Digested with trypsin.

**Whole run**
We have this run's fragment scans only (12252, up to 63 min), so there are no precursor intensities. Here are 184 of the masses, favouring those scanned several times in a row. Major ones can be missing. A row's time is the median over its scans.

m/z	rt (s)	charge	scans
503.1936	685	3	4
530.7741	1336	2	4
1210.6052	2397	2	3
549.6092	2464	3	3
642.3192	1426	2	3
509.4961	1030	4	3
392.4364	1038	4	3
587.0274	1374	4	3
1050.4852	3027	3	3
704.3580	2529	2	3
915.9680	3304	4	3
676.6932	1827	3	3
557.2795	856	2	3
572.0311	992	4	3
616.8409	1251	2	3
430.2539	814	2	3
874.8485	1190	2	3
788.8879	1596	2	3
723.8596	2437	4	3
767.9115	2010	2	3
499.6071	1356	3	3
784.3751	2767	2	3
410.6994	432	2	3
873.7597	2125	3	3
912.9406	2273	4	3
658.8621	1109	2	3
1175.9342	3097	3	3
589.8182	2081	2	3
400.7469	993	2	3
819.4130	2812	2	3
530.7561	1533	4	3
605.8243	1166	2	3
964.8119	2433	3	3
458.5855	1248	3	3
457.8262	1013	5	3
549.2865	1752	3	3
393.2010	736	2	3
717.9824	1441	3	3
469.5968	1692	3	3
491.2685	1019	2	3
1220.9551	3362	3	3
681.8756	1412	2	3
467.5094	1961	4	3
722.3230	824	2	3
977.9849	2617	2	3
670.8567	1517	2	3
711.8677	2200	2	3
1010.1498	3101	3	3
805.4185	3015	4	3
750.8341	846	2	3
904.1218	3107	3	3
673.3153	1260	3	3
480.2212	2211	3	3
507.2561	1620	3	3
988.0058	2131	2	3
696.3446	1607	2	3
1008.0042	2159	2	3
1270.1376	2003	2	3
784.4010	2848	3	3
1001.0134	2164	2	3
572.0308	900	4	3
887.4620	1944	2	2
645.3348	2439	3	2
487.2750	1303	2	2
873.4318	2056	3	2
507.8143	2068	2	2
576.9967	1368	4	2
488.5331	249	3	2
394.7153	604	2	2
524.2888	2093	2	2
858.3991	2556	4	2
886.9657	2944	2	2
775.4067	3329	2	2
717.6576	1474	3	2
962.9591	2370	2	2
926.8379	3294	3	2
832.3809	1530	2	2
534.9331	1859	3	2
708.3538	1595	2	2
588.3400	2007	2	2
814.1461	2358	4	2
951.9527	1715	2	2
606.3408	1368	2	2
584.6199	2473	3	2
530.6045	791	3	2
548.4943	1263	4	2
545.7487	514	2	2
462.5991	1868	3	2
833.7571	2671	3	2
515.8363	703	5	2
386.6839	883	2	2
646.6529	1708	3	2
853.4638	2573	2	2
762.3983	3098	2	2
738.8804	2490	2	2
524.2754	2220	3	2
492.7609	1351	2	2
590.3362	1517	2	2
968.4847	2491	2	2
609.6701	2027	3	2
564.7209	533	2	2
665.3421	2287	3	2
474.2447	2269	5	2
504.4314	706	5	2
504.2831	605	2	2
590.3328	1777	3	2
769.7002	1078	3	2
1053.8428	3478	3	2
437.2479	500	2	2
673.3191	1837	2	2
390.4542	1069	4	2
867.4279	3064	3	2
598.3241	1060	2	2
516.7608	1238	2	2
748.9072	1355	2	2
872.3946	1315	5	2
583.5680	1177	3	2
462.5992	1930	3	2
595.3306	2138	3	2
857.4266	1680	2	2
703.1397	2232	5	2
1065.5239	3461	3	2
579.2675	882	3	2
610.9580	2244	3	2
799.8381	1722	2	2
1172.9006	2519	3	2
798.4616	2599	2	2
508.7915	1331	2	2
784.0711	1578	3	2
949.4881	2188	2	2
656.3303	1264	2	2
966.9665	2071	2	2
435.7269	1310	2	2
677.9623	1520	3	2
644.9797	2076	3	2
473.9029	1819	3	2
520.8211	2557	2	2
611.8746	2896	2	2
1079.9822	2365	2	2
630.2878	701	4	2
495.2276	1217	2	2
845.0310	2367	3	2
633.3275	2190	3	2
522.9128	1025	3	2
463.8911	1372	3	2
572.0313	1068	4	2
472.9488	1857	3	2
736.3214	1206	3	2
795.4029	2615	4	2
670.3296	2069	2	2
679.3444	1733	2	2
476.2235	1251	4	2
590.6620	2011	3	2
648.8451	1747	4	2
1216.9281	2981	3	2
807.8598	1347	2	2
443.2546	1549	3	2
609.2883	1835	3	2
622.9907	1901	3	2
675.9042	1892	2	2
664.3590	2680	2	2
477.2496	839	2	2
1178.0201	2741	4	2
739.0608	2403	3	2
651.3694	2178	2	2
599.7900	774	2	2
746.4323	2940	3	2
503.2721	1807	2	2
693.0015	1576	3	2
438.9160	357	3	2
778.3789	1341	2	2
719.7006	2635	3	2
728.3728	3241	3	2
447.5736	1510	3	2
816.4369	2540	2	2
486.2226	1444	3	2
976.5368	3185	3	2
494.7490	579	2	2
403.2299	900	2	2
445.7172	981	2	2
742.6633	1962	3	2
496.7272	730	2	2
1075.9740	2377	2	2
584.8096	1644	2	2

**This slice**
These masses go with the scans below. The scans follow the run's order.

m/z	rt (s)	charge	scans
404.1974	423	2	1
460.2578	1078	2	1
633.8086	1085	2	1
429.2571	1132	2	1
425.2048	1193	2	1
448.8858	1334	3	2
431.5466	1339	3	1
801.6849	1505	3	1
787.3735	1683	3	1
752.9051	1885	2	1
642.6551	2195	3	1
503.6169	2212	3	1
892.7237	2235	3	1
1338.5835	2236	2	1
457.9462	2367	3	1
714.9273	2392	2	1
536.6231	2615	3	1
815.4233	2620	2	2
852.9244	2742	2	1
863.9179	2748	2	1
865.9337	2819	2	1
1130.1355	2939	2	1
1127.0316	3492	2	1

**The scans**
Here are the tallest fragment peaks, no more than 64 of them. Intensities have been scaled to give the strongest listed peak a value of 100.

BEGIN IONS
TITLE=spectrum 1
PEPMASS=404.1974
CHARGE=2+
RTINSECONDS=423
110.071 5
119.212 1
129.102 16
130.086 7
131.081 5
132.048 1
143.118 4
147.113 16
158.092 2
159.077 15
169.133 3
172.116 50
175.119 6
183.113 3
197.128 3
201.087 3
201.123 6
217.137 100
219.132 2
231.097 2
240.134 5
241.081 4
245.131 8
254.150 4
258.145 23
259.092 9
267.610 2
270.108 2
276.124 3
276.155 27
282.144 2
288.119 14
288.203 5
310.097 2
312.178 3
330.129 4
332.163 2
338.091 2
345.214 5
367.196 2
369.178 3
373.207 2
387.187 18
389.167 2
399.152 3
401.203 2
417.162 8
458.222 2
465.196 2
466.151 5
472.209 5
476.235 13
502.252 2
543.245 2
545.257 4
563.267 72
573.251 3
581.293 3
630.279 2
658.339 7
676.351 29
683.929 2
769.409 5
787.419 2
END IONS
Ranked matches: {"MLSAEEK": "good"}
What each peak is:
m/z 129.102: y1-H2O+
m/z 130.086: y1-NH3+
m/z 131.081: int. SA-CO
m/z 147.113: y1+
m/z 159.077: int. SA
m/z 183.113: int. LS-H2O
m/z 201.087: int. AE
m/z 201.123: int. LS
m/z 217.137: a2+
m/z 231.097: int. EE-CO
m/z 241.081: int. EE-H2O
m/z 245.131: b2+
m/z 258.145: y2-H2O+
m/z 259.092: int. EE
m/z 270.108: int. SAE-H2O
m/z 276.155: y2+
m/z 288.119: int. SAE
m/z 330.129: int. AEE
m/z 332.163: b3+
m/z 387.187: y3-H2O+
m/z 401.203: int. LSAE
m/z 417.162: int. SAEE
m/z 458.222: y4-H2O+
m/z 476.235: y4+
m/z 545.257: y5-H2O+
m/z 563.267: y5+
m/z 658.339: y6-H2O+
m/z 676.351: y6+

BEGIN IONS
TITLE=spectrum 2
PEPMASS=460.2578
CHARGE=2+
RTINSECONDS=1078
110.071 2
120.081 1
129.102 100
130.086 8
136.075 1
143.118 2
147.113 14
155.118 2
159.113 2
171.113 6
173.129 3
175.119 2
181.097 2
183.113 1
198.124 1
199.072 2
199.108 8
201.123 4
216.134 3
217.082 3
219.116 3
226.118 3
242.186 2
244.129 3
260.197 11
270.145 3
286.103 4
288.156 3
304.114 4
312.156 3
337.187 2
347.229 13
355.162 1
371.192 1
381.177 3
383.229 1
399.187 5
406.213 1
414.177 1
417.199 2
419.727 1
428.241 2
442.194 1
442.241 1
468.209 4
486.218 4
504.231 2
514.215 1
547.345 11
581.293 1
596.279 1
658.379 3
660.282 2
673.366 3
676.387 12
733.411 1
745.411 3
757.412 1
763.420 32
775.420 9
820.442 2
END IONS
Ranked matches: {"[Carbamidomethyl]-VSESLSLK": "fair"}
What each peak is:
m/z 129.102: a1+
m/z 130.086: y1-NH3+
m/z 147.113: y1+
m/z 173.129: int. SL-CO
m/z 183.113: int. SL-H2O
m/z 199.072: int. SE-H2O
m/z 201.123: int. SL
m/z 216.134: a2+
m/z 217.082: int. SE
m/z 226.118: b2-H2O+
m/z 242.186: y2-H2O+
m/z 244.129: b2+
m/z 260.197: y2+
m/z 270.145: int. SLS-H2O
m/z 286.103: int. SES-H2O
m/z 288.156: int. SLS
m/z 304.114: int. SES
m/z 347.229: y3+
m/z 355.162: b3-H2O+
m/z 417.199: int. SESL
m/z 442.194: b4-H2O+
m/z 547.345: y5+
m/z 658.379: y6-H2O+
m/z 676.387: y6+
m/z 745.411: y7-H2O+
m/z 763.420: y7+

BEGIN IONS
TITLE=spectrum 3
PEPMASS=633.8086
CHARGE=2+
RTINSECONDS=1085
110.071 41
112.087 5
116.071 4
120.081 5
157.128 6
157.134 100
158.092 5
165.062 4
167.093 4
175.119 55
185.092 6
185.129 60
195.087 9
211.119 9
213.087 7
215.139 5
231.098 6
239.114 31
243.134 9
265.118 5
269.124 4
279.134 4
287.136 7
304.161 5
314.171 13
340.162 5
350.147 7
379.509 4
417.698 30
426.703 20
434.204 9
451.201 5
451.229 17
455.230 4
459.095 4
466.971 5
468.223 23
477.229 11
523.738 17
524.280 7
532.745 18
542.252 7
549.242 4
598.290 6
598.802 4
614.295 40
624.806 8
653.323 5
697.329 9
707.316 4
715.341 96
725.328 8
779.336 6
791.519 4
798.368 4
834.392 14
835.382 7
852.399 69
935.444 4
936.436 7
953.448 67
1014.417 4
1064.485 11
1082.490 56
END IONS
Ranked matches: {"ALETHTYFER": "firm"}
What each peak is:
m/z 110.071: Imm-H
m/z 112.087: Imm-R-NH3
m/z 120.081: Imm-F
m/z 157.134: a2+
m/z 158.092: y1-NH3+
m/z 175.119: y1+
m/z 185.129: b2+
m/z 211.119: int. TH-CO
m/z 213.087: int. ET-H2O
m/z 215.139: int. LE-CO
m/z 231.098: int. ET
m/z 239.114: int. TH
m/z 243.134: int. LE
m/z 265.118: int. TY
m/z 287.136: y2-NH3+
m/z 304.161: y2+
m/z 314.171: b3+
m/z 340.162: int. THT
m/z 417.698: y6-H2O++
m/z 426.703: y6++
m/z 434.204: y3-NH3+
m/z 451.229: y3+
m/z 468.223: y7-H2O++
m/z 477.229: y7++
m/z 532.745: y8-H2O++
m/z 549.242: int. HTYF
m/z 598.290: y9++
m/z 614.295: y4+
m/z 624.806: precursor-H2O++
m/z 653.323: b6+
m/z 697.329: y5-H2O+
m/z 715.341: y5+
m/z 834.392: y6-H2O+
m/z 852.399: y6+
m/z 935.444: y7-H2O+
m/z 953.448: y7+
m/z 1064.485: y8-H2O+
m/z 1082.490: y8+

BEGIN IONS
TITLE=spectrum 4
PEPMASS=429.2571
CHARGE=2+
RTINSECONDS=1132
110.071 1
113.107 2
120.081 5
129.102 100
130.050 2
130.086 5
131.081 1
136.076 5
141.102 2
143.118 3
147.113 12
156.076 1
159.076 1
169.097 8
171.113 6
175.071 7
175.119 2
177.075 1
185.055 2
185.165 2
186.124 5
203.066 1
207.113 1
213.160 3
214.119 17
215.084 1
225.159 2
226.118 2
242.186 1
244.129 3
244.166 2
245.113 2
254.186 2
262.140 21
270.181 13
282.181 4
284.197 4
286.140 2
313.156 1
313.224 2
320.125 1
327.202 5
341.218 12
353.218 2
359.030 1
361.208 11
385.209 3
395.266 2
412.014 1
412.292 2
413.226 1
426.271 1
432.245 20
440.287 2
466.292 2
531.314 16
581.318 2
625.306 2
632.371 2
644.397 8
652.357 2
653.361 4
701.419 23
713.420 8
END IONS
Ranked matches: {"[Carbamidomethyl]-VGLVAVDK": "good"}
What each peak is:
m/z 129.102: a1+
m/z 130.086: y1-NH3+
m/z 143.118: int. GL-CO
m/z 147.113: y1+
m/z 171.113: int. GL
m/z 185.165: int. LV-CO
m/z 186.124: a2+
m/z 213.160: int. LV
m/z 214.119: b2+
m/z 244.129: y2-H2O+
m/z 245.113: y2-NH3+
m/z 262.140: y2+
m/z 270.181: int. GLV
m/z 284.197: int. LVA
m/z 286.140: int. AVD
m/z 327.202: b3+
m/z 341.218: int. GLVA
m/z 361.208: y3+
m/z 385.209: int. VAVD
m/z 426.271: b4+
m/z 432.245: y4+
m/z 531.314: y5+
m/z 644.397: y6+
m/z 701.419: y7+

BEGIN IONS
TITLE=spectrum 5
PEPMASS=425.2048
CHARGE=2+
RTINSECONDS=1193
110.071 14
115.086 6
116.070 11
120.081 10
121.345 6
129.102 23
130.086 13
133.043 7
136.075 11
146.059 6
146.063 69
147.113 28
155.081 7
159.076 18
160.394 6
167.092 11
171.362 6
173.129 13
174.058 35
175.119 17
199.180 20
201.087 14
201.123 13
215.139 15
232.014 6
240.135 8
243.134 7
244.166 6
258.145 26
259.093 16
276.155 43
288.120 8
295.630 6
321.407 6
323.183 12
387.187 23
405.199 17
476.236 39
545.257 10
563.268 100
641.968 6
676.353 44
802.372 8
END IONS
Compared with scan 1, the neutral mass is about 42.01 Da heavier. Shared peaks include that scan's y1+, y2+, y4+, y5+ and y6+.
Ranked matches: {"[Acetyl]-MLSAEEK": "firm"}
What each peak is:
m/z 129.102: y1-H2O+
m/z 130.086: y1-NH3+
m/z 146.063: a1+
m/z 147.113: y1+
m/z 159.076: int. SA
m/z 173.129: int. LS-CO
m/z 174.058: b1+
m/z 201.087: int. AE
m/z 201.123: int. LS
m/z 258.145: y2-H2O+
m/z 259.093: int. EE
m/z 276.155: y2+
m/z 288.120: int. SAE
m/z 387.187: y3-H2O+
m/z 405.199: y3+
m/z 476.236: y4+
m/z 545.257: y5-H2O+
m/z 563.268: y5+
m/z 676.353: y6+

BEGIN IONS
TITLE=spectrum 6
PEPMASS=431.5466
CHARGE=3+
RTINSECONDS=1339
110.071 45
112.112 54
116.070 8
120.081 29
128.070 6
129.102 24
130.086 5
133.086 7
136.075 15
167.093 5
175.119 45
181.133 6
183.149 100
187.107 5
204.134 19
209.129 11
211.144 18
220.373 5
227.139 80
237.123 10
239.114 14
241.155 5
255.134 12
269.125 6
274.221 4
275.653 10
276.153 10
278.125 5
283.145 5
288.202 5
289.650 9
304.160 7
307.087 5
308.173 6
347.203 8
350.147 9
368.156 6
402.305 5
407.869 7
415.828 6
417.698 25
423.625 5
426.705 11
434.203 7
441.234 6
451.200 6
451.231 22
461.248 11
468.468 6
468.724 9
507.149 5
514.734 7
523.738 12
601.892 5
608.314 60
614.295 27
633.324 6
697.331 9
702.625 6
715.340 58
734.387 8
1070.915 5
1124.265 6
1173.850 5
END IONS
Compared with scan 3, the neutral mass is about 26.02 Da heavier. The peaks in common include scan 3's y1+, y2+, y3+, y4+, y5+ and y6++. Shifted by that mass: that scan's b2+ to 211.144.
Ranked matches: {"[Delta:H(2)C(2)]-ALETHTYFER": "good"}
What each peak is:
m/z 110.071: Imm-H
m/z 120.081: Imm-F
m/z 136.075: Imm-Y
m/z 175.119: y1+
m/z 183.149: a2+
m/z 211.144: b2+
m/z 239.114: int. TH
m/z 289.650: b5++
m/z 304.160: y2+
m/z 350.147: int. ETH-H2O
m/z 368.156: int. ETH
m/z 417.698: y6-H2O++
m/z 426.705: y6++
m/z 434.203: y3-NH3+
m/z 441.234: b4+
m/z 451.231: y3+
m/z 614.295: y4+
m/z 697.331: y5-H2O+
m/z 715.340: y5+

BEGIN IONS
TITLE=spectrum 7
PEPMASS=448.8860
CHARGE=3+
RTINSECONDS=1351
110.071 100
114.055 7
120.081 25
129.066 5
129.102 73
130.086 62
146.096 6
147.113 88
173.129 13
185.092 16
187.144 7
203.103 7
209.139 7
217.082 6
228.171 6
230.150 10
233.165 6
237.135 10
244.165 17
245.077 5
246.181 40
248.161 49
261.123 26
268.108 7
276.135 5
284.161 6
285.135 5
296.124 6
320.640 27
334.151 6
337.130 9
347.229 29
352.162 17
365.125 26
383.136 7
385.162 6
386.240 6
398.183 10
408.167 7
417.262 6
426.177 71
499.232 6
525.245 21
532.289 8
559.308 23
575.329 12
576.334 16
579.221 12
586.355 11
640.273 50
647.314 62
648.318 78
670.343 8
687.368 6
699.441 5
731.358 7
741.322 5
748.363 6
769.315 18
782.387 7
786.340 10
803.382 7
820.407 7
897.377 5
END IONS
Ranked matches: {"[Delta:H(2)C(2)]-DFHVDEQTTVK": "good"}
What each peak is:
m/z 110.071: Imm-H
m/z 114.055: a1+
m/z 120.081: Imm-F
m/z 129.102: y1-H2O+
m/z 130.086: y1-NH3+
m/z 147.113: y1+
m/z 185.092: int. TT-H2O
m/z 203.103: int. TT
m/z 209.139: int. HV-CO
m/z 217.082: int. DE-CO
m/z 228.171: y2-H2O+
m/z 237.135: int. HV
m/z 245.077: int. DE
m/z 246.181: y2+
m/z 261.123: a2+
m/z 285.135: int. FH
m/z 320.640: b5++
m/z 347.229: y3+
m/z 352.162: int. HVD
m/z 385.162: b6++
m/z 398.183: a3+
m/z 408.167: b3-H2O+
m/z 426.177: b3+
m/z 499.232: int. FHVD
m/z 525.245: b4+
m/z 559.308: y5-NH3+
m/z 576.334: y5+
m/z 640.273: b5+
m/z 687.368: y6-H2O+
m/z 741.322: a6+
m/z 769.315: b6+
m/z 803.382: y7-NH3+
m/z 820.407: y7+
m/z 897.377: b7+

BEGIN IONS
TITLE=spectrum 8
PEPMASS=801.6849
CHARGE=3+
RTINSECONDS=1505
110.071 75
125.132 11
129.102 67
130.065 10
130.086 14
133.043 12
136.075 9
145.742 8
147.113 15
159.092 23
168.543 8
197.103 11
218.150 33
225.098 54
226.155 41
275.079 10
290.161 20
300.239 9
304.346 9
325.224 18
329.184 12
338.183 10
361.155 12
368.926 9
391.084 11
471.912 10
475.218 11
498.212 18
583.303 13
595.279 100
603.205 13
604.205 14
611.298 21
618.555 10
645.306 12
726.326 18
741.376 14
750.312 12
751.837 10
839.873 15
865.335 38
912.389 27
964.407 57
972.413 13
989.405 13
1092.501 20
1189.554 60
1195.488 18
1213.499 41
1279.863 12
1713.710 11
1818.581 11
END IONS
Ranked matches: {"HSIC[Carbamidomethyl]IN[Deamidated]GEWDPKVDC[Carbamidomethyl]NEEAK via the M+1 peak": "good"}
What each peak is:
m/z 110.071: Imm-H
m/z 129.102: y1-H2O+
m/z 130.086: y1-NH3+
m/z 133.043: Imm-C(cam)
m/z 147.113: y1+
m/z 159.092: Imm-W
m/z 197.103: a2+
m/z 218.150: y2+
m/z 225.098: b2+
m/z 226.155: int. PK
m/z 275.079: int. C[Carbamidomethyl]N
m/z 325.224: int. PKV
m/z 329.184: y3-H2O+
m/z 338.183: b3+
m/z 361.155: int. SIC[Carbamidomethyl]
m/z 498.212: b4+
m/z 583.303: a5+
m/z 595.279: y10++
m/z 611.298: b5+
m/z 726.326: b6+
m/z 750.312: y6+
m/z 865.335: y7+
m/z 912.389: b8+
m/z 964.407: y8+
m/z 1092.501: y9+
m/z 1189.554: y10+
m/z 1195.488: b10-H2O+
m/z 1213.499: b10+

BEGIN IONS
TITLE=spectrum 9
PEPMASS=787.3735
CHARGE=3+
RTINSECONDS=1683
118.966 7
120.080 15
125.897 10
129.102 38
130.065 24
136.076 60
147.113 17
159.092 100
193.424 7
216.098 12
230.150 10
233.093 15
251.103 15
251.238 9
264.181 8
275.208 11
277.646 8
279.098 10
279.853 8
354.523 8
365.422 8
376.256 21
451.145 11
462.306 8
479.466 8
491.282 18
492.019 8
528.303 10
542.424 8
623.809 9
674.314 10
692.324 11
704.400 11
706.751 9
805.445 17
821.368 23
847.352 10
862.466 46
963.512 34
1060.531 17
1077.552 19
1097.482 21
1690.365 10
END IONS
Ranked matches: {"YDGDKIEFEWNTGTNVDTKK": "firm"}
What each peak is:
m/z 120.080: Imm-F
m/z 129.102: y1-H2O+
m/z 136.076: Imm-Y
m/z 147.113: y1+
m/z 159.092: Imm-W
m/z 216.098: int. NT
m/z 230.150: int. TK
m/z 251.103: a2+
m/z 275.208: y2+
m/z 279.098: b2+
m/z 376.256: y3+
m/z 451.145: b4+
m/z 491.282: y4+
m/z 623.809: y11-NH3++
m/z 674.314: b6-H2O+
m/z 692.324: b6+
m/z 704.400: y6+
m/z 805.445: y7+
m/z 821.368: b7+
m/z 862.466: y8+
m/z 963.512: y9+
m/z 1060.531: y10-NH3+
m/z 1077.552: y10+
m/z 1097.482: b9+

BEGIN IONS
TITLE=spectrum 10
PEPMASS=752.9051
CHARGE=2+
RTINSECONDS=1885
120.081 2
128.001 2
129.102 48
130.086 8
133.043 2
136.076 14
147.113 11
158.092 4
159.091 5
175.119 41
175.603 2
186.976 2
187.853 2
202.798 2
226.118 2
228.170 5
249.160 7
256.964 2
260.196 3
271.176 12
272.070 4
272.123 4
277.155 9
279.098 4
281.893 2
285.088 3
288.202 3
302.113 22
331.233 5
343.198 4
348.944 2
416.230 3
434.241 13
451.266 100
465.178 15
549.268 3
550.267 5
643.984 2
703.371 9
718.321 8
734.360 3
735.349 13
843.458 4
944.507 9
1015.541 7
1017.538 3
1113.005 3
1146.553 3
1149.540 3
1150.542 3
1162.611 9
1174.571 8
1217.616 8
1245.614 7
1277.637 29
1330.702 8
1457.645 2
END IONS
Ranked matches: {"VKDFATVYVEAIK with a sodium ion in place of a proton (+21.982 Da) (unlocalised)": "good"}
What each peak is:
m/z 120.081: Imm-F
m/z 129.102: y1-H2O+
m/z 130.086: y1-NH3+
m/z 136.076: Imm-Y
m/z 147.113: y1+
m/z 228.170: b2+
m/z 260.196: y2+
m/z 331.233: y3+
m/z 343.198: b3+
m/z 703.371: y12++
m/z 843.458: y7+
m/z 944.507: y8+
m/z 1015.541: y9+
m/z 1162.611: y10+
m/z 1174.571: b10+
m/z 1217.616: a11+
m/z 1245.614: b11+
m/z 1277.637: y11+

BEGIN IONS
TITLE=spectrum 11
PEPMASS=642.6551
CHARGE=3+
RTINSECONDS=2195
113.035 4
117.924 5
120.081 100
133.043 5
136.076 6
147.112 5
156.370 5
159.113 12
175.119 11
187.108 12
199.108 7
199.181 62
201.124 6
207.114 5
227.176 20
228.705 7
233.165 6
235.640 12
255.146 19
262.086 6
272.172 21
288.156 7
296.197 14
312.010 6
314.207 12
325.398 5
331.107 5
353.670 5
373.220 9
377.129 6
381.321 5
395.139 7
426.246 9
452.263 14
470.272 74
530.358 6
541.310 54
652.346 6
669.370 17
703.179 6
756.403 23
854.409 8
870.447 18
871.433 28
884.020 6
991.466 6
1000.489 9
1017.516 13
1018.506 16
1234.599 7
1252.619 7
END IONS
Ranked matches: {"IISVTC[Carbamidomethyl]SFFNSQAPTPR via the M+1 peak": "tentative", "IISVTC[Carbamidomethyl]SFFN[Deamidated]SQAPTPR": "speculative"}
Deamidation and a 13C precursor both add about 1 Da.
What each peak is under the best match:
m/z 120.081: Imm-F
m/z 133.043: Imm-C(cam)
m/z 159.113: int. SV-CO
m/z 175.119: y1+
m/z 187.108: int. SV
m/z 199.108: int. PT
m/z 199.181: a2+
m/z 201.124: int. IS
m/z 227.176: b2+
m/z 235.640: y4++
m/z 255.146: y2-NH3+
m/z 262.086: int. TC[Carbamidomethyl]
m/z 272.172: y2+
m/z 288.156: int. SVT
m/z 296.197: b3-H2O+
m/z 314.207: b3+
m/z 373.220: y3+
m/z 377.129: int. C[Carbamidomethyl]SF-H2O
m/z 395.139: int. C[Carbamidomethyl]SF
m/z 452.263: y4-H2O+
m/z 470.272: y4+
m/z 541.310: y5+
m/z 652.346: y6-NH3+
m/z 669.370: y6+
m/z 756.403: y7+
m/z 870.447: y8+
m/z 1000.489: y9-NH3+
m/z 1017.516: y9+
m/z 1234.599: y11-NH3+

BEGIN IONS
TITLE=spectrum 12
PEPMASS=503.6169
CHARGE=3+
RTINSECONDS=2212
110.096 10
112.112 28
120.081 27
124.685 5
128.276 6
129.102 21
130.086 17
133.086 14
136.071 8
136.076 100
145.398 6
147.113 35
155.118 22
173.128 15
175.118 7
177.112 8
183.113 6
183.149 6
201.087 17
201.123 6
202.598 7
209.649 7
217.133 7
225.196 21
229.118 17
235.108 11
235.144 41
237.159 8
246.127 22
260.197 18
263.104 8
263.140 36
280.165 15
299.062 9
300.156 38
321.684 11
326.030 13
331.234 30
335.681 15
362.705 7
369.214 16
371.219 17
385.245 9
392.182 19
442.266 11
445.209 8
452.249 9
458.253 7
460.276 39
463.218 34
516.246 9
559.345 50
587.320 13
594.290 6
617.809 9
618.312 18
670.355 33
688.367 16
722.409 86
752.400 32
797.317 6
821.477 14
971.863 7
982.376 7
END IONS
Against scan 10, this peptide measures about 4.03 Da heavier. Recurring here: scan 10's y1+, y2+ and y3+.
Ranked matches: {"[Delta:H(2)C(2)]-VKDFATVYVEAIK": "good"}
What each peak is:
m/z 120.081: Imm-F
m/z 129.102: y1-H2O+
m/z 130.086: y1-NH3+
m/z 136.076: Imm-Y
m/z 147.113: y1+
m/z 173.128: int. TV-CO
m/z 183.113: int. TV-H2O
m/z 201.087: int. EA
m/z 201.123: int. TV
m/z 229.118: int. VE
m/z 235.108: int. DF-CO
m/z 235.144: int. VY-CO
m/z 237.159: b2-NH3+
m/z 260.197: y2+
m/z 263.104: int. DF
m/z 263.140: int. VY
m/z 300.156: int. VEA
m/z 331.234: y3+
m/z 335.681: b6-H2O++
m/z 369.214: b3+
m/z 392.182: int. YVE
m/z 442.266: y4-H2O+
m/z 460.276: y4+
m/z 463.218: int. YVEA
m/z 559.345: y5+
m/z 587.320: b5+
m/z 670.355: b6-H2O+
m/z 688.367: b6+
m/z 722.409: y6+
m/z 821.477: y7+

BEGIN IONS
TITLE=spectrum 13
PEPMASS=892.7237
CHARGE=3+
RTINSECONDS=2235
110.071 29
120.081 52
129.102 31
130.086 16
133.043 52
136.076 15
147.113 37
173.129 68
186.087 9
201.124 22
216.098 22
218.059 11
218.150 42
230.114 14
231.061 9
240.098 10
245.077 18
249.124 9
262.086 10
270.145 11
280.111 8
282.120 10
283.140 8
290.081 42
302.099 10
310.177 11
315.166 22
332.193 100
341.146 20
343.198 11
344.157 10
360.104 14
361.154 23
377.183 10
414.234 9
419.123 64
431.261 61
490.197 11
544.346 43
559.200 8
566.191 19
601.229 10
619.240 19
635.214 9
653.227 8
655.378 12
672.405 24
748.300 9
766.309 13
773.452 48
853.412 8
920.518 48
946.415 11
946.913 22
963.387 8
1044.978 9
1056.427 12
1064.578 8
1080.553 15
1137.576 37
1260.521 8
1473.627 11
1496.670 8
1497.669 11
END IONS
Ranked matches: {"SIC[Carbamidomethyl]EEFSQQADDEGC[Carbamidomethyl]FTQLVNAK": "firm"}
What each peak is:
m/z 120.081: Imm-F
m/z 129.102: y1-H2O+
m/z 130.086: y1-NH3+
m/z 133.043: Imm-C(cam)
m/z 147.113: y1+
m/z 173.129: a2+
m/z 186.087: int. NA
m/z 201.124: b2+
m/z 216.098: int. SQ
m/z 218.059: int. GC[Carbamidomethyl]
m/z 218.150: y2+
m/z 230.114: int. TQ
m/z 231.061: int. DD
m/z 245.077: int. DE
m/z 249.124: int. FT
m/z 262.086: int. C[Carbamidomethyl]E-CO
m/z 290.081: int. C[Carbamidomethyl]E
m/z 302.099: int. ADD
m/z 315.166: y3-NH3+
m/z 332.193: y3+
m/z 343.198: int. TQL
m/z 344.157: int. SQQ
m/z 360.104: int. DDE
m/z 361.154: b3+
m/z 377.183: int. FTQ
m/z 414.234: y4-NH3+
m/z 419.123: int. C[Carbamidomethyl]EE
m/z 431.261: y4+
m/z 490.197: b4+
m/z 544.346: y5+
m/z 566.191: int. C[Carbamidomethyl]EEF
m/z 601.229: b5-H2O+
m/z 619.240: b5+
m/z 655.378: y6-NH3+
m/z 672.405: y6+
m/z 748.300: b6-H2O+
m/z 766.309: b6+
m/z 773.452: y7+
m/z 920.518: y8+
m/z 963.387: b8-H2O+
m/z 1080.553: y9+
m/z 1137.576: y10+
m/z 1496.670: y13+
m/z 1497.669: y13+ iso1

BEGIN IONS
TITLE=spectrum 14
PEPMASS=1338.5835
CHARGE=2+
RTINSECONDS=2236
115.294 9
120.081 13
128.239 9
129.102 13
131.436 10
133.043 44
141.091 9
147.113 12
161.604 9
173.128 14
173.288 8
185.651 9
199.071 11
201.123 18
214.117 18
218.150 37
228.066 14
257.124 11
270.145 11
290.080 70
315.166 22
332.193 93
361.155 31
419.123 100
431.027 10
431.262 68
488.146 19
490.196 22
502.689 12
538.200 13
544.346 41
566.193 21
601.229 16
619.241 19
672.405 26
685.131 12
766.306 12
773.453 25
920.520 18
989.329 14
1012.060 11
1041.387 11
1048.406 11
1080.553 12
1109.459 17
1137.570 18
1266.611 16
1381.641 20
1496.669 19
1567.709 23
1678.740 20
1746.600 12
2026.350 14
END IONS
The same neutral mass as scan 13, in a different charge state and at about the same time. The peaks in common include that scan's y4+, y5+, y6+, y7+, y8+, y9+, y10+ and y13+.
Ranked matches: {"SIC[Carbamidomethyl]EEFSQQADDEGC[Carbamidomethyl]FTQLVNAK": "firm"}
What each peak is:
m/z 120.081: Imm-F
m/z 129.102: y1-H2O+
m/z 133.043: Imm-C(cam)
m/z 147.113: y1+
m/z 173.128: a2+
m/z 201.123: b2+
m/z 214.117: int. VN
m/z 218.150: y2+
m/z 257.124: int. QQ
m/z 290.080: int. C[Carbamidomethyl]E
m/z 315.166: y3-NH3+
m/z 332.193: y3+
m/z 361.155: b3+
m/z 419.123: int. C[Carbamidomethyl]EE
m/z 431.262: y4+
m/z 490.196: b4+
m/z 544.346: y5+
m/z 566.193: int. C[Carbamidomethyl]EEF
m/z 601.229: b5-H2O+
m/z 619.241: b5+
m/z 672.405: y6+
m/z 766.306: b6+
m/z 773.453: y7+
m/z 920.520: y8+
m/z 1080.553: y9+
m/z 1109.459: b9+
m/z 1137.570: y10+
m/z 1266.611: y11+
m/z 1381.641: y12+
m/z 1496.669: y13+
m/z 1567.709: y14+
m/z 1678.740: y15-NH3+

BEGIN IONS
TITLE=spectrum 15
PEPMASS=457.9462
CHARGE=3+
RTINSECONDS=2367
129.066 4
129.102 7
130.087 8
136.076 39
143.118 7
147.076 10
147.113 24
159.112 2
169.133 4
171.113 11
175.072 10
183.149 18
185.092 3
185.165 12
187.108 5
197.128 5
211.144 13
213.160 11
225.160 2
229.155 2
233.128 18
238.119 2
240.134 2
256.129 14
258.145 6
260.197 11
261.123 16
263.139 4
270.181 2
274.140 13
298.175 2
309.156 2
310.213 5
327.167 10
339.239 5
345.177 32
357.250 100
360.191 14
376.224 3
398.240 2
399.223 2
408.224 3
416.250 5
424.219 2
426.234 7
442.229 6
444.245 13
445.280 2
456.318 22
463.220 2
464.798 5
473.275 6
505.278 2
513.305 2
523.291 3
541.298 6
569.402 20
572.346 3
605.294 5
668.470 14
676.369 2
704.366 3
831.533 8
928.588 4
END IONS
Ranked matches: {"SSVAVPYVIVPLK": "firm"}
What each peak is:
m/z 129.102: y1-H2O+
m/z 130.087: y1-NH3+
m/z 136.076: Imm-Y
m/z 143.118: int. VA-CO
m/z 147.076: a2+
m/z 147.113: y1+
m/z 159.112: int. SV-CO
m/z 169.133: int. VP-CO
m/z 171.113: int. VA
m/z 175.072: b2+
m/z 183.149: int. PL-CO
m/z 185.165: int. VI-CO
m/z 187.108: int. SV
m/z 197.128: int. VP
m/z 211.144: int. PL
m/z 213.160: int. VI
m/z 233.128: int. PY-CO
m/z 240.134: int. SVA-H2O
m/z 256.129: b3-H2O+
m/z 258.145: int. SVA
m/z 260.197: y2+
m/z 261.123: int. PY
m/z 263.139: int. YV
m/z 270.181: int. VAV
m/z 274.140: b3+
m/z 310.213: int. IVP
m/z 327.167: b4-H2O+
m/z 339.239: y3-H2O+
m/z 345.177: b4+
m/z 357.250: y3+
m/z 360.191: int. VPY
m/z 376.224: int. YVI
m/z 416.250: a5+
m/z 426.234: b5-H2O+
m/z 444.245: b5+
m/z 456.318: y4+
m/z 464.798: y8++
m/z 473.275: int. PYVI
m/z 513.305: a6+
m/z 523.291: b6-H2O+
m/z 541.298: b6+
m/z 569.402: y5+
m/z 572.346: int. PYVIV
m/z 668.470: y6+
m/z 676.369: a7+
m/z 704.366: b7+
m/z 831.533: y7+
m/z 928.588: y8+

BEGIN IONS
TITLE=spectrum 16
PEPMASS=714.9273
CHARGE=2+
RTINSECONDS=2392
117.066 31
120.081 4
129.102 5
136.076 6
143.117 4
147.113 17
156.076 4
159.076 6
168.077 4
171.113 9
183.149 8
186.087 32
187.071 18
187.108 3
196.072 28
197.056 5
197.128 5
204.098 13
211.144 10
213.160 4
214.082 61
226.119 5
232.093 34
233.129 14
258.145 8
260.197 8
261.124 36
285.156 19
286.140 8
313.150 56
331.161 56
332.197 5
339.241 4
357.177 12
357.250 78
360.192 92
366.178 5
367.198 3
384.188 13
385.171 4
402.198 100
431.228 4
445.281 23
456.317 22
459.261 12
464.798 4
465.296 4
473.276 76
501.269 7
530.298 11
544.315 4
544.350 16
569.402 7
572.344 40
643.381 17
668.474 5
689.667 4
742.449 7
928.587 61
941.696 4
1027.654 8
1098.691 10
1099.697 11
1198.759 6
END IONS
Compared with scan 15, this peptide measures about 57.02 Da heavier. Shared peaks include that scan's y1+, y2+, y3+, y4+, y5+, y6+, y8+ and y8++. Shifted by that mass: scan 15's b2+ to 232.093, b3+ to 331.161, b4+ to 402.198, b5+ to 501.269.
Ranked matches: {"[Carbamidomethyl]-SSVAVPYVIVPLK": "fair"}
What each peak is:
m/z 117.066: a1+
m/z 129.102: y1-H2O+
m/z 136.076: Imm-Y
m/z 143.117: int. VA-CO
m/z 147.113: y1+
m/z 171.113: int. VA
m/z 183.149: int. PL-CO
m/z 187.108: int. SV
m/z 197.128: int. VP
m/z 204.098: a2+
m/z 211.144: int. PL
m/z 213.160: int. VI
m/z 214.082: b2-H2O+
m/z 232.093: b2+
m/z 233.129: int. PY-CO
m/z 258.145: int. SVA
m/z 260.197: y2+
m/z 261.124: int. PY
m/z 313.150: b3-H2O+
m/z 331.161: b3+
m/z 339.241: y3-H2O+
m/z 357.250: y3+
m/z 360.192: int. VPY
m/z 384.188: b4-H2O+
m/z 402.198: b4+
m/z 431.228: int. AVPY
m/z 456.317: y4+
m/z 459.261: int. VPYV
m/z 464.798: y8++
m/z 465.296: y8++ iso1
m/z 473.276: int. PYVI
m/z 501.269: b5+
m/z 569.402: y5+
m/z 572.344: int. PYVIV
m/z 668.474: y6+
m/z 928.587: y8+
m/z 1027.654: y9+
m/z 1098.691: y10+
m/z 1099.697: y10+ iso1

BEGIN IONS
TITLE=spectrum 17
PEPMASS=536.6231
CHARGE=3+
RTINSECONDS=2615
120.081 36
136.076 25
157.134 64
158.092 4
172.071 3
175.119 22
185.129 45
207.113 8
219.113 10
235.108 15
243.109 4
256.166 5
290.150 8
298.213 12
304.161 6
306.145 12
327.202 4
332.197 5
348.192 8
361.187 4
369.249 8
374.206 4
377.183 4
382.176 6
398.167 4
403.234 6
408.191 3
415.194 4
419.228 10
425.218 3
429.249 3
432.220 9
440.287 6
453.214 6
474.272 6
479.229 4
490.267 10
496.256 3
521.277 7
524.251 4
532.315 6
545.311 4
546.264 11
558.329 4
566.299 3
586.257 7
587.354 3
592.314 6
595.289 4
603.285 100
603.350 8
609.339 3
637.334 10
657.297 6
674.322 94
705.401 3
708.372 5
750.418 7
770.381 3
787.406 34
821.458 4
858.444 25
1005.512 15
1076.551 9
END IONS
Ranked matches: {"ALLAYAFALAGNQER": "firm"}
What each peak is:
m/z 120.081: Imm-F
m/z 136.076: Imm-Y
m/z 157.134: a2+
m/z 158.092: y1-NH3+
m/z 172.071: int. GN
m/z 175.119: y1+
m/z 185.129: b2+
m/z 207.113: int. AY-CO
m/z 219.113: int. AF
m/z 235.108: int. AY
m/z 243.109: int. NQ
m/z 256.166: int. ALA
m/z 290.150: int. AFA
m/z 298.213: b3+
m/z 304.161: y2+
m/z 306.145: int. AYA
m/z 332.197: int. FAL
m/z 348.192: int. LAY
m/z 369.249: b4+
m/z 382.176: int. YAF
m/z 403.234: int. AFAL
m/z 415.194: y3-NH3+
m/z 419.228: int. LAYA
m/z 432.220: y3+
m/z 453.214: int. AYAF
m/z 532.315: b5+
m/z 546.264: y4+
m/z 586.257: y5-NH3+
m/z 603.285: y5+
m/z 603.350: b6+
m/z 657.297: y6-NH3+
m/z 674.322: y6+
m/z 750.418: b7+
m/z 770.381: y7-NH3+
m/z 787.406: y7+
m/z 821.458: b8+
m/z 858.444: y8+
m/z 1005.512: y9+
m/z 1076.551: y10+

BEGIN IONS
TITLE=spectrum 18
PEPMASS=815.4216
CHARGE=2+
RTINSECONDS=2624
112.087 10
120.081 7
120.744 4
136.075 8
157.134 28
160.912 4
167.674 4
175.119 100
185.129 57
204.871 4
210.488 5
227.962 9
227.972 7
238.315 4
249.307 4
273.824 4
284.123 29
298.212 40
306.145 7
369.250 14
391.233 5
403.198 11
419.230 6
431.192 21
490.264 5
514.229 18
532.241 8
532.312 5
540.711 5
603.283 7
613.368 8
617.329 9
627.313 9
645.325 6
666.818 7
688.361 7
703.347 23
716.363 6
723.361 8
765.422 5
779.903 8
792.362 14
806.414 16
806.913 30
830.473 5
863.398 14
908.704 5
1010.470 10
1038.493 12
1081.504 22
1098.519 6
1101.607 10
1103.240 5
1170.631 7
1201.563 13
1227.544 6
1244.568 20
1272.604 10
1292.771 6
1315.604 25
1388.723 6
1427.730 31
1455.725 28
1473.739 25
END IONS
Ranked matches: {"ALLAYAFALAGNQER with a sodium ion in place of a proton (+21.982 Da); the site is not settled": "tentative"}
What each peak is:
m/z 112.087: Imm-R-NH3
m/z 120.081: Imm-F
m/z 136.075: Imm-Y
m/z 157.134: a2+
m/z 175.119: y1+
m/z 185.129: b2+
m/z 298.212: b3+
m/z 306.145: int. AYA
m/z 369.250: b4+
m/z 419.230: int. LAYA
m/z 532.312: b5+
m/z 666.818: y12++
m/z 723.361: y13++
m/z 779.903: y14++
m/z 792.362: y7-NH3+
m/z 806.414: precursor-H2O++
m/z 806.913: precursor-NH3++
m/z 863.398: y8-NH3+
m/z 1010.470: y9-NH3+
m/z 1081.504: y10-NH3+
m/z 1244.568: y11-NH3+
m/z 1315.604: y12-NH3+
m/z 1427.730: a14+
m/z 1455.725: b14+

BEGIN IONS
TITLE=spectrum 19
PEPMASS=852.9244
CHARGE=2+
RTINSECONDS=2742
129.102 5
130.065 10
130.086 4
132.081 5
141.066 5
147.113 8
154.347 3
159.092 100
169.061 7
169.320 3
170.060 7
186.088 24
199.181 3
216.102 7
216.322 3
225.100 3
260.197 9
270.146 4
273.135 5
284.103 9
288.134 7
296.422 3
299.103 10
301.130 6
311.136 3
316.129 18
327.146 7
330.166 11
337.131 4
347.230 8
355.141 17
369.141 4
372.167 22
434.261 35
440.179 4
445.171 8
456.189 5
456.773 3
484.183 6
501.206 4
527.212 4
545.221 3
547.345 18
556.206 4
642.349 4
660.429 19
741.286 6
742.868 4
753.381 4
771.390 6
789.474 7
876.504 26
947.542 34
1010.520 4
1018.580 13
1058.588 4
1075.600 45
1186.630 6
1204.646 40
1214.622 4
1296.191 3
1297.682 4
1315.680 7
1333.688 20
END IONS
Ranked matches: {"ANWEEGAASELLSSLK": "firm"}
What each peak is:
m/z 129.102: y1-H2O+
m/z 130.086: y1-NH3+
m/z 147.113: y1+
m/z 159.092: Imm-W
m/z 169.061: b2-NH3+
m/z 186.088: b2+
m/z 260.197: y2+
m/z 273.135: int. NW-CO
m/z 288.134: int. WE-CO
m/z 301.130: int. NW
m/z 316.129: int. WE
m/z 330.166: int. SEL
m/z 347.230: y3+
m/z 355.141: b3-NH3+
m/z 372.167: b3+
m/z 434.261: y4+
m/z 445.171: int. WEE
m/z 484.183: b4-NH3+
m/z 501.206: b4+
m/z 547.345: y5+
m/z 660.429: y6+
m/z 741.286: b7-NH3+
m/z 789.474: y7+
m/z 876.504: y8+
m/z 947.542: y9+
m/z 1018.580: y10+
m/z 1075.600: y11+
m/z 1186.630: y12-H2O+
m/z 1204.646: y12+
m/z 1315.680: y13-H2O+
m/z 1333.688: y13+

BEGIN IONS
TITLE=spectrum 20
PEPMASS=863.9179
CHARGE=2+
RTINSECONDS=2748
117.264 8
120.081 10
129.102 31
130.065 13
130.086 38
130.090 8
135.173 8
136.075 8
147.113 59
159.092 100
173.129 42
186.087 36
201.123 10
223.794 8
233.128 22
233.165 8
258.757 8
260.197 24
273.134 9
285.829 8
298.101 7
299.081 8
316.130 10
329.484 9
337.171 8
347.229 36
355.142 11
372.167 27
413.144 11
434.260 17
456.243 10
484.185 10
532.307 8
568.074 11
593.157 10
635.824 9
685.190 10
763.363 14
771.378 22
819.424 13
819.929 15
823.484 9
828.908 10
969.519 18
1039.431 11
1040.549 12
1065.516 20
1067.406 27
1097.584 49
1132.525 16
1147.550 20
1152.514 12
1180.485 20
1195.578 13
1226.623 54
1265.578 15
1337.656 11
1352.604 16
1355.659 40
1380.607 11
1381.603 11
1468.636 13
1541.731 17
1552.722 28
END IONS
Against scan 19, this peptide measures about 21.99 Da heavier. Shared peaks include that scan's b2+, b3+, y1+, y2+, y3+ and y4+. Shifted by that mass: scan 19's y9+ to 969.519, y10+ to 1040.549, y11+ to 1097.584, y12+ to 1226.623, y13+ to 1355.659.
Ranked matches: {"ANWEEGAASELLSSLK with a sodium ion in place of a proton (+21.982 Da); the site is not settled": "good"}
What each peak is:
m/z 129.102: y1-H2O+
m/z 130.086: y1-NH3+
m/z 147.113: y1+
m/z 159.092: Imm-W
m/z 173.129: int. LS-CO
m/z 186.087: b2+
m/z 201.123: int. LS
m/z 260.197: y2+
m/z 316.130: int. WE
m/z 347.229: y3+
m/z 355.142: b3-NH3+
m/z 372.167: b3+
m/z 434.260: y4+
m/z 484.185: b4-NH3+
m/z 771.378: y14++
m/z 969.519: y9+
m/z 1040.549: y10+
m/z 1067.406: b10+
m/z 1097.584: y11+
m/z 1180.485: b11+
m/z 1226.623: y12+
m/z 1337.656: y13-H2O+
m/z 1352.604: a13+
m/z 1355.659: y13+
m/z 1380.607: b13+
m/z 1381.603: b13+ iso1
m/z 1541.731: y14+

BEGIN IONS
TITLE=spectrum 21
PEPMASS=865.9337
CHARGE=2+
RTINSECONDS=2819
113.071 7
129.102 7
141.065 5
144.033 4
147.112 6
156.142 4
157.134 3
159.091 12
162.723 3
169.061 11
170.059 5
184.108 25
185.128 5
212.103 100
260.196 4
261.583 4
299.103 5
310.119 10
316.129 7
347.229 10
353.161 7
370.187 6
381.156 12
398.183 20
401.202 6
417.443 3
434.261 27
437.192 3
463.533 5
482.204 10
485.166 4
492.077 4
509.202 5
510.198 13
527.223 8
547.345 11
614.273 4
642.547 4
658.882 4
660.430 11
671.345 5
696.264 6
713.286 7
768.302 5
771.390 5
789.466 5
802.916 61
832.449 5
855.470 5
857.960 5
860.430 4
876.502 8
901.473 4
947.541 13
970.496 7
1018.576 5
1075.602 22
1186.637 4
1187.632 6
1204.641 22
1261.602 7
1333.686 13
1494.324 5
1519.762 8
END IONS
Against scan 19, the neutral mass is about 26.02 Da heavier. The peaks in common include scan 19's y6+, y7+, y8+, y9+, y10+, y11+, y12+ and y13+. Moved by the same mass: scan 19's b2+ to 212.103, b3+ to 398.183, b4+ to 527.223.
Ranked matches: {"[Delta:H(2)C(2)]-ANWEEGAASELLSSLK": "fair"}
What each peak is:
m/z 129.102: y1-H2O+
m/z 147.112: y1+
m/z 159.091: Imm-W
m/z 184.108: a2+
m/z 212.103: b2+
m/z 260.196: y2+
m/z 316.129: int. WE
m/z 347.229: y3+
m/z 370.187: a3+
m/z 381.156: b3-NH3+
m/z 398.183: b3+
m/z 401.202: int. ASEL
m/z 434.261: y4+
m/z 510.198: b4-NH3+
m/z 527.223: b4+
m/z 547.345: y5+
m/z 660.430: y6+
m/z 696.264: b6-NH3+
m/z 713.286: b6+
m/z 789.466: y7+
m/z 876.502: y8+
m/z 947.541: y9+
m/z 1018.576: y10+
m/z 1075.602: y11+
m/z 1186.637: y12-H2O+
m/z 1187.632: y12-H2O+ iso1
m/z 1204.641: y12+
m/z 1333.686: y13+
m/z 1519.762: y14+

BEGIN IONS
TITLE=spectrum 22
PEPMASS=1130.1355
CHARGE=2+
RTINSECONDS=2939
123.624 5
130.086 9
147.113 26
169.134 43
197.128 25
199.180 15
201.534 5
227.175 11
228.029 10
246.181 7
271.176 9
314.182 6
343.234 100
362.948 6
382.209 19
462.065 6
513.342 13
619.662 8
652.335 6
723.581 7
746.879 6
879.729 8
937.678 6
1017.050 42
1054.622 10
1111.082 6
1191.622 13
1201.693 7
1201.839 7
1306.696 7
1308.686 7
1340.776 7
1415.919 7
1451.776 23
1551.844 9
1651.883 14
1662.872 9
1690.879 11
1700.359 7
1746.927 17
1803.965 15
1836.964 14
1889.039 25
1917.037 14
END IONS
Ranked matches: {"LLPVGQTVFITIETPDGIPVK with a sodium ion in place of a proton (+21.982 Da) (unlocalised)": "good"}
What each peak is:
m/z 130.086: y1-NH3+
m/z 147.113: y1+
m/z 169.134: int. PV-CO
m/z 197.128: int. PV
m/z 199.180: a2+
m/z 227.175: b2+
m/z 246.181: y2+
m/z 343.234: y3+
m/z 382.209: int. PVGQ
m/z 513.342: y5+
m/z 1017.050: y19++
m/z 1191.622: y11+
m/z 1451.776: y13+
m/z 1651.883: y15+
m/z 1746.927: b16+
m/z 1803.965: b17+
m/z 1836.964: y17+
m/z 1889.039: a18+
m/z 1917.037: b18+

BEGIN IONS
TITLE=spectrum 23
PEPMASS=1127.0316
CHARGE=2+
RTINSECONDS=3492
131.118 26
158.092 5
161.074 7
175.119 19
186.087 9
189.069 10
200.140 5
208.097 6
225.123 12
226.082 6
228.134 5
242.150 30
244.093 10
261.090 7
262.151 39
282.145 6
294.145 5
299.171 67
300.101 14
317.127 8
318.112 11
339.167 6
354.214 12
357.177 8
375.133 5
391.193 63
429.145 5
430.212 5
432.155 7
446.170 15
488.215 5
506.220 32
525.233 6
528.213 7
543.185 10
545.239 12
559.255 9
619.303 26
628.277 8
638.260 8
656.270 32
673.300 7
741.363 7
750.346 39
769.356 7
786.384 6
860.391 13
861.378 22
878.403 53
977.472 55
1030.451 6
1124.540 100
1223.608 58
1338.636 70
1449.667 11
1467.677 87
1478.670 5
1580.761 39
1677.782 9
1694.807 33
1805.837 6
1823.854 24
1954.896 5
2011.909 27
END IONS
Ranked matches: {"LQGMENLEDVFVQMLDESR": "firm"}
What each peak is:
m/z 158.092: y1-NH3+
m/z 161.074: int. GM-CO
m/z 175.119: y1+
m/z 186.087: int. QG
m/z 189.069: int. GM
m/z 200.140: int. NL-CO
m/z 225.123: b2-NH3+
m/z 226.082: int. EN-H2O
m/z 228.134: int. NL
m/z 242.150: b2+
m/z 244.093: int. EN
m/z 261.090: int. ME
m/z 262.151: y2+
m/z 282.145: b3-NH3+
m/z 299.171: b3+
m/z 300.101: int. GME-H2O
m/z 317.127: int. QGM
m/z 318.112: int. GME
m/z 339.167: int. ENL-H2O
m/z 357.177: int. ENL
m/z 375.133: int. MEN
m/z 391.193: y3+
m/z 430.212: b4+
m/z 432.155: int. GMEN
m/z 446.170: int. QGME
m/z 488.215: y4-H2O+
m/z 506.220: y4+
m/z 559.255: b5+
m/z 619.303: y5+
m/z 656.270: b6-NH3+
m/z 673.300: b6+
m/z 750.346: y6+
m/z 769.356: b7-NH3+
m/z 786.384: b7+
m/z 860.391: y7-H2O+
m/z 861.378: y7-NH3+
m/z 878.403: y7+
m/z 977.472: y8+
m/z 1030.451: b9+
m/z 1124.540: y9+
m/z 1223.608: y10+
m/z 1338.636: y11+
m/z 1449.667: y12-H2O+
m/z 1467.677: y12+
m/z 1580.761: y13+
m/z 1677.782: y14-NH3+
m/z 1694.807: y14+
m/z 1805.837: y15-H2O+
m/z 1823.854: y15+
m/z 1954.896: y16+
m/z 2011.909: y17+

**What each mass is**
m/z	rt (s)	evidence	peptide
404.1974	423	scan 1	MLSAEEK
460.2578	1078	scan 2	[Carbamidomethyl]-VSESLSLK (uncertain)
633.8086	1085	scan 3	ALETHTYFER
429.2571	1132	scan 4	[Carbamidomethyl]-VGLVAVDK
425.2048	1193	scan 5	[Acetyl]-MLSAEEK
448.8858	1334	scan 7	[Delta:H(2)C(2)]-DFHVDEQTTVK
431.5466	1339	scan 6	[Delta:H(2)C(2)]-ALETHTYFER
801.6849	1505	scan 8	HSIC[Carbamidomethyl]IN[Deamidated]GEWDPKVDC[Carbamidomethyl]NEEAK via the M+1 peak
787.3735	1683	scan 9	YDGDKIEFEWNTGTNVDTKK
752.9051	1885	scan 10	VKDFATVYVEAIK plus a sodium ion in place of a proton (+21.982 Da), site not determined
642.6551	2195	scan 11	IISVTC[Carbamidomethyl]SFFNSQAPTPR via the M+1 peak (uncertain)
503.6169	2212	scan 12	[Delta:H(2)C(2)]-VKDFATVYVEAIK
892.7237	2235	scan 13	SIC[Carbamidomethyl]EEFSQQADDEGC[Carbamidomethyl]FTQLVNAK
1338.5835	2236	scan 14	SIC[Carbamidomethyl]EEFSQQADDEGC[Carbamidomethyl]FTQLVNAK
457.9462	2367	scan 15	SSVAVPYVIVPLK
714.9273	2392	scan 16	[Carbamidomethyl]-SSVAVPYVIVPLK (uncertain)
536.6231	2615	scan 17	ALLAYAFALAGNQER
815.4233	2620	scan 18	ALLAYAFALAGNQER plus a sodium ion in place of a proton (+21.982 Da), site not determined (only a guess)
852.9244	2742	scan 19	ANWEEGAASELLSSLK
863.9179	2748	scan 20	ANWEEGAASELLSSLK with a sodium ion in place of a proton (+21.982 Da); the site is not settled
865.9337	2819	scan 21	[Delta:H(2)C(2)]-ANWEEGAASELLSSLK (uncertain)
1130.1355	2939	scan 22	LLPVGQTVFITIETPDGIPVK with a sodium ion in place of a proton (+21.982 Da) (unlocalised)
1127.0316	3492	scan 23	LQGMENLEDVFVQMLDESR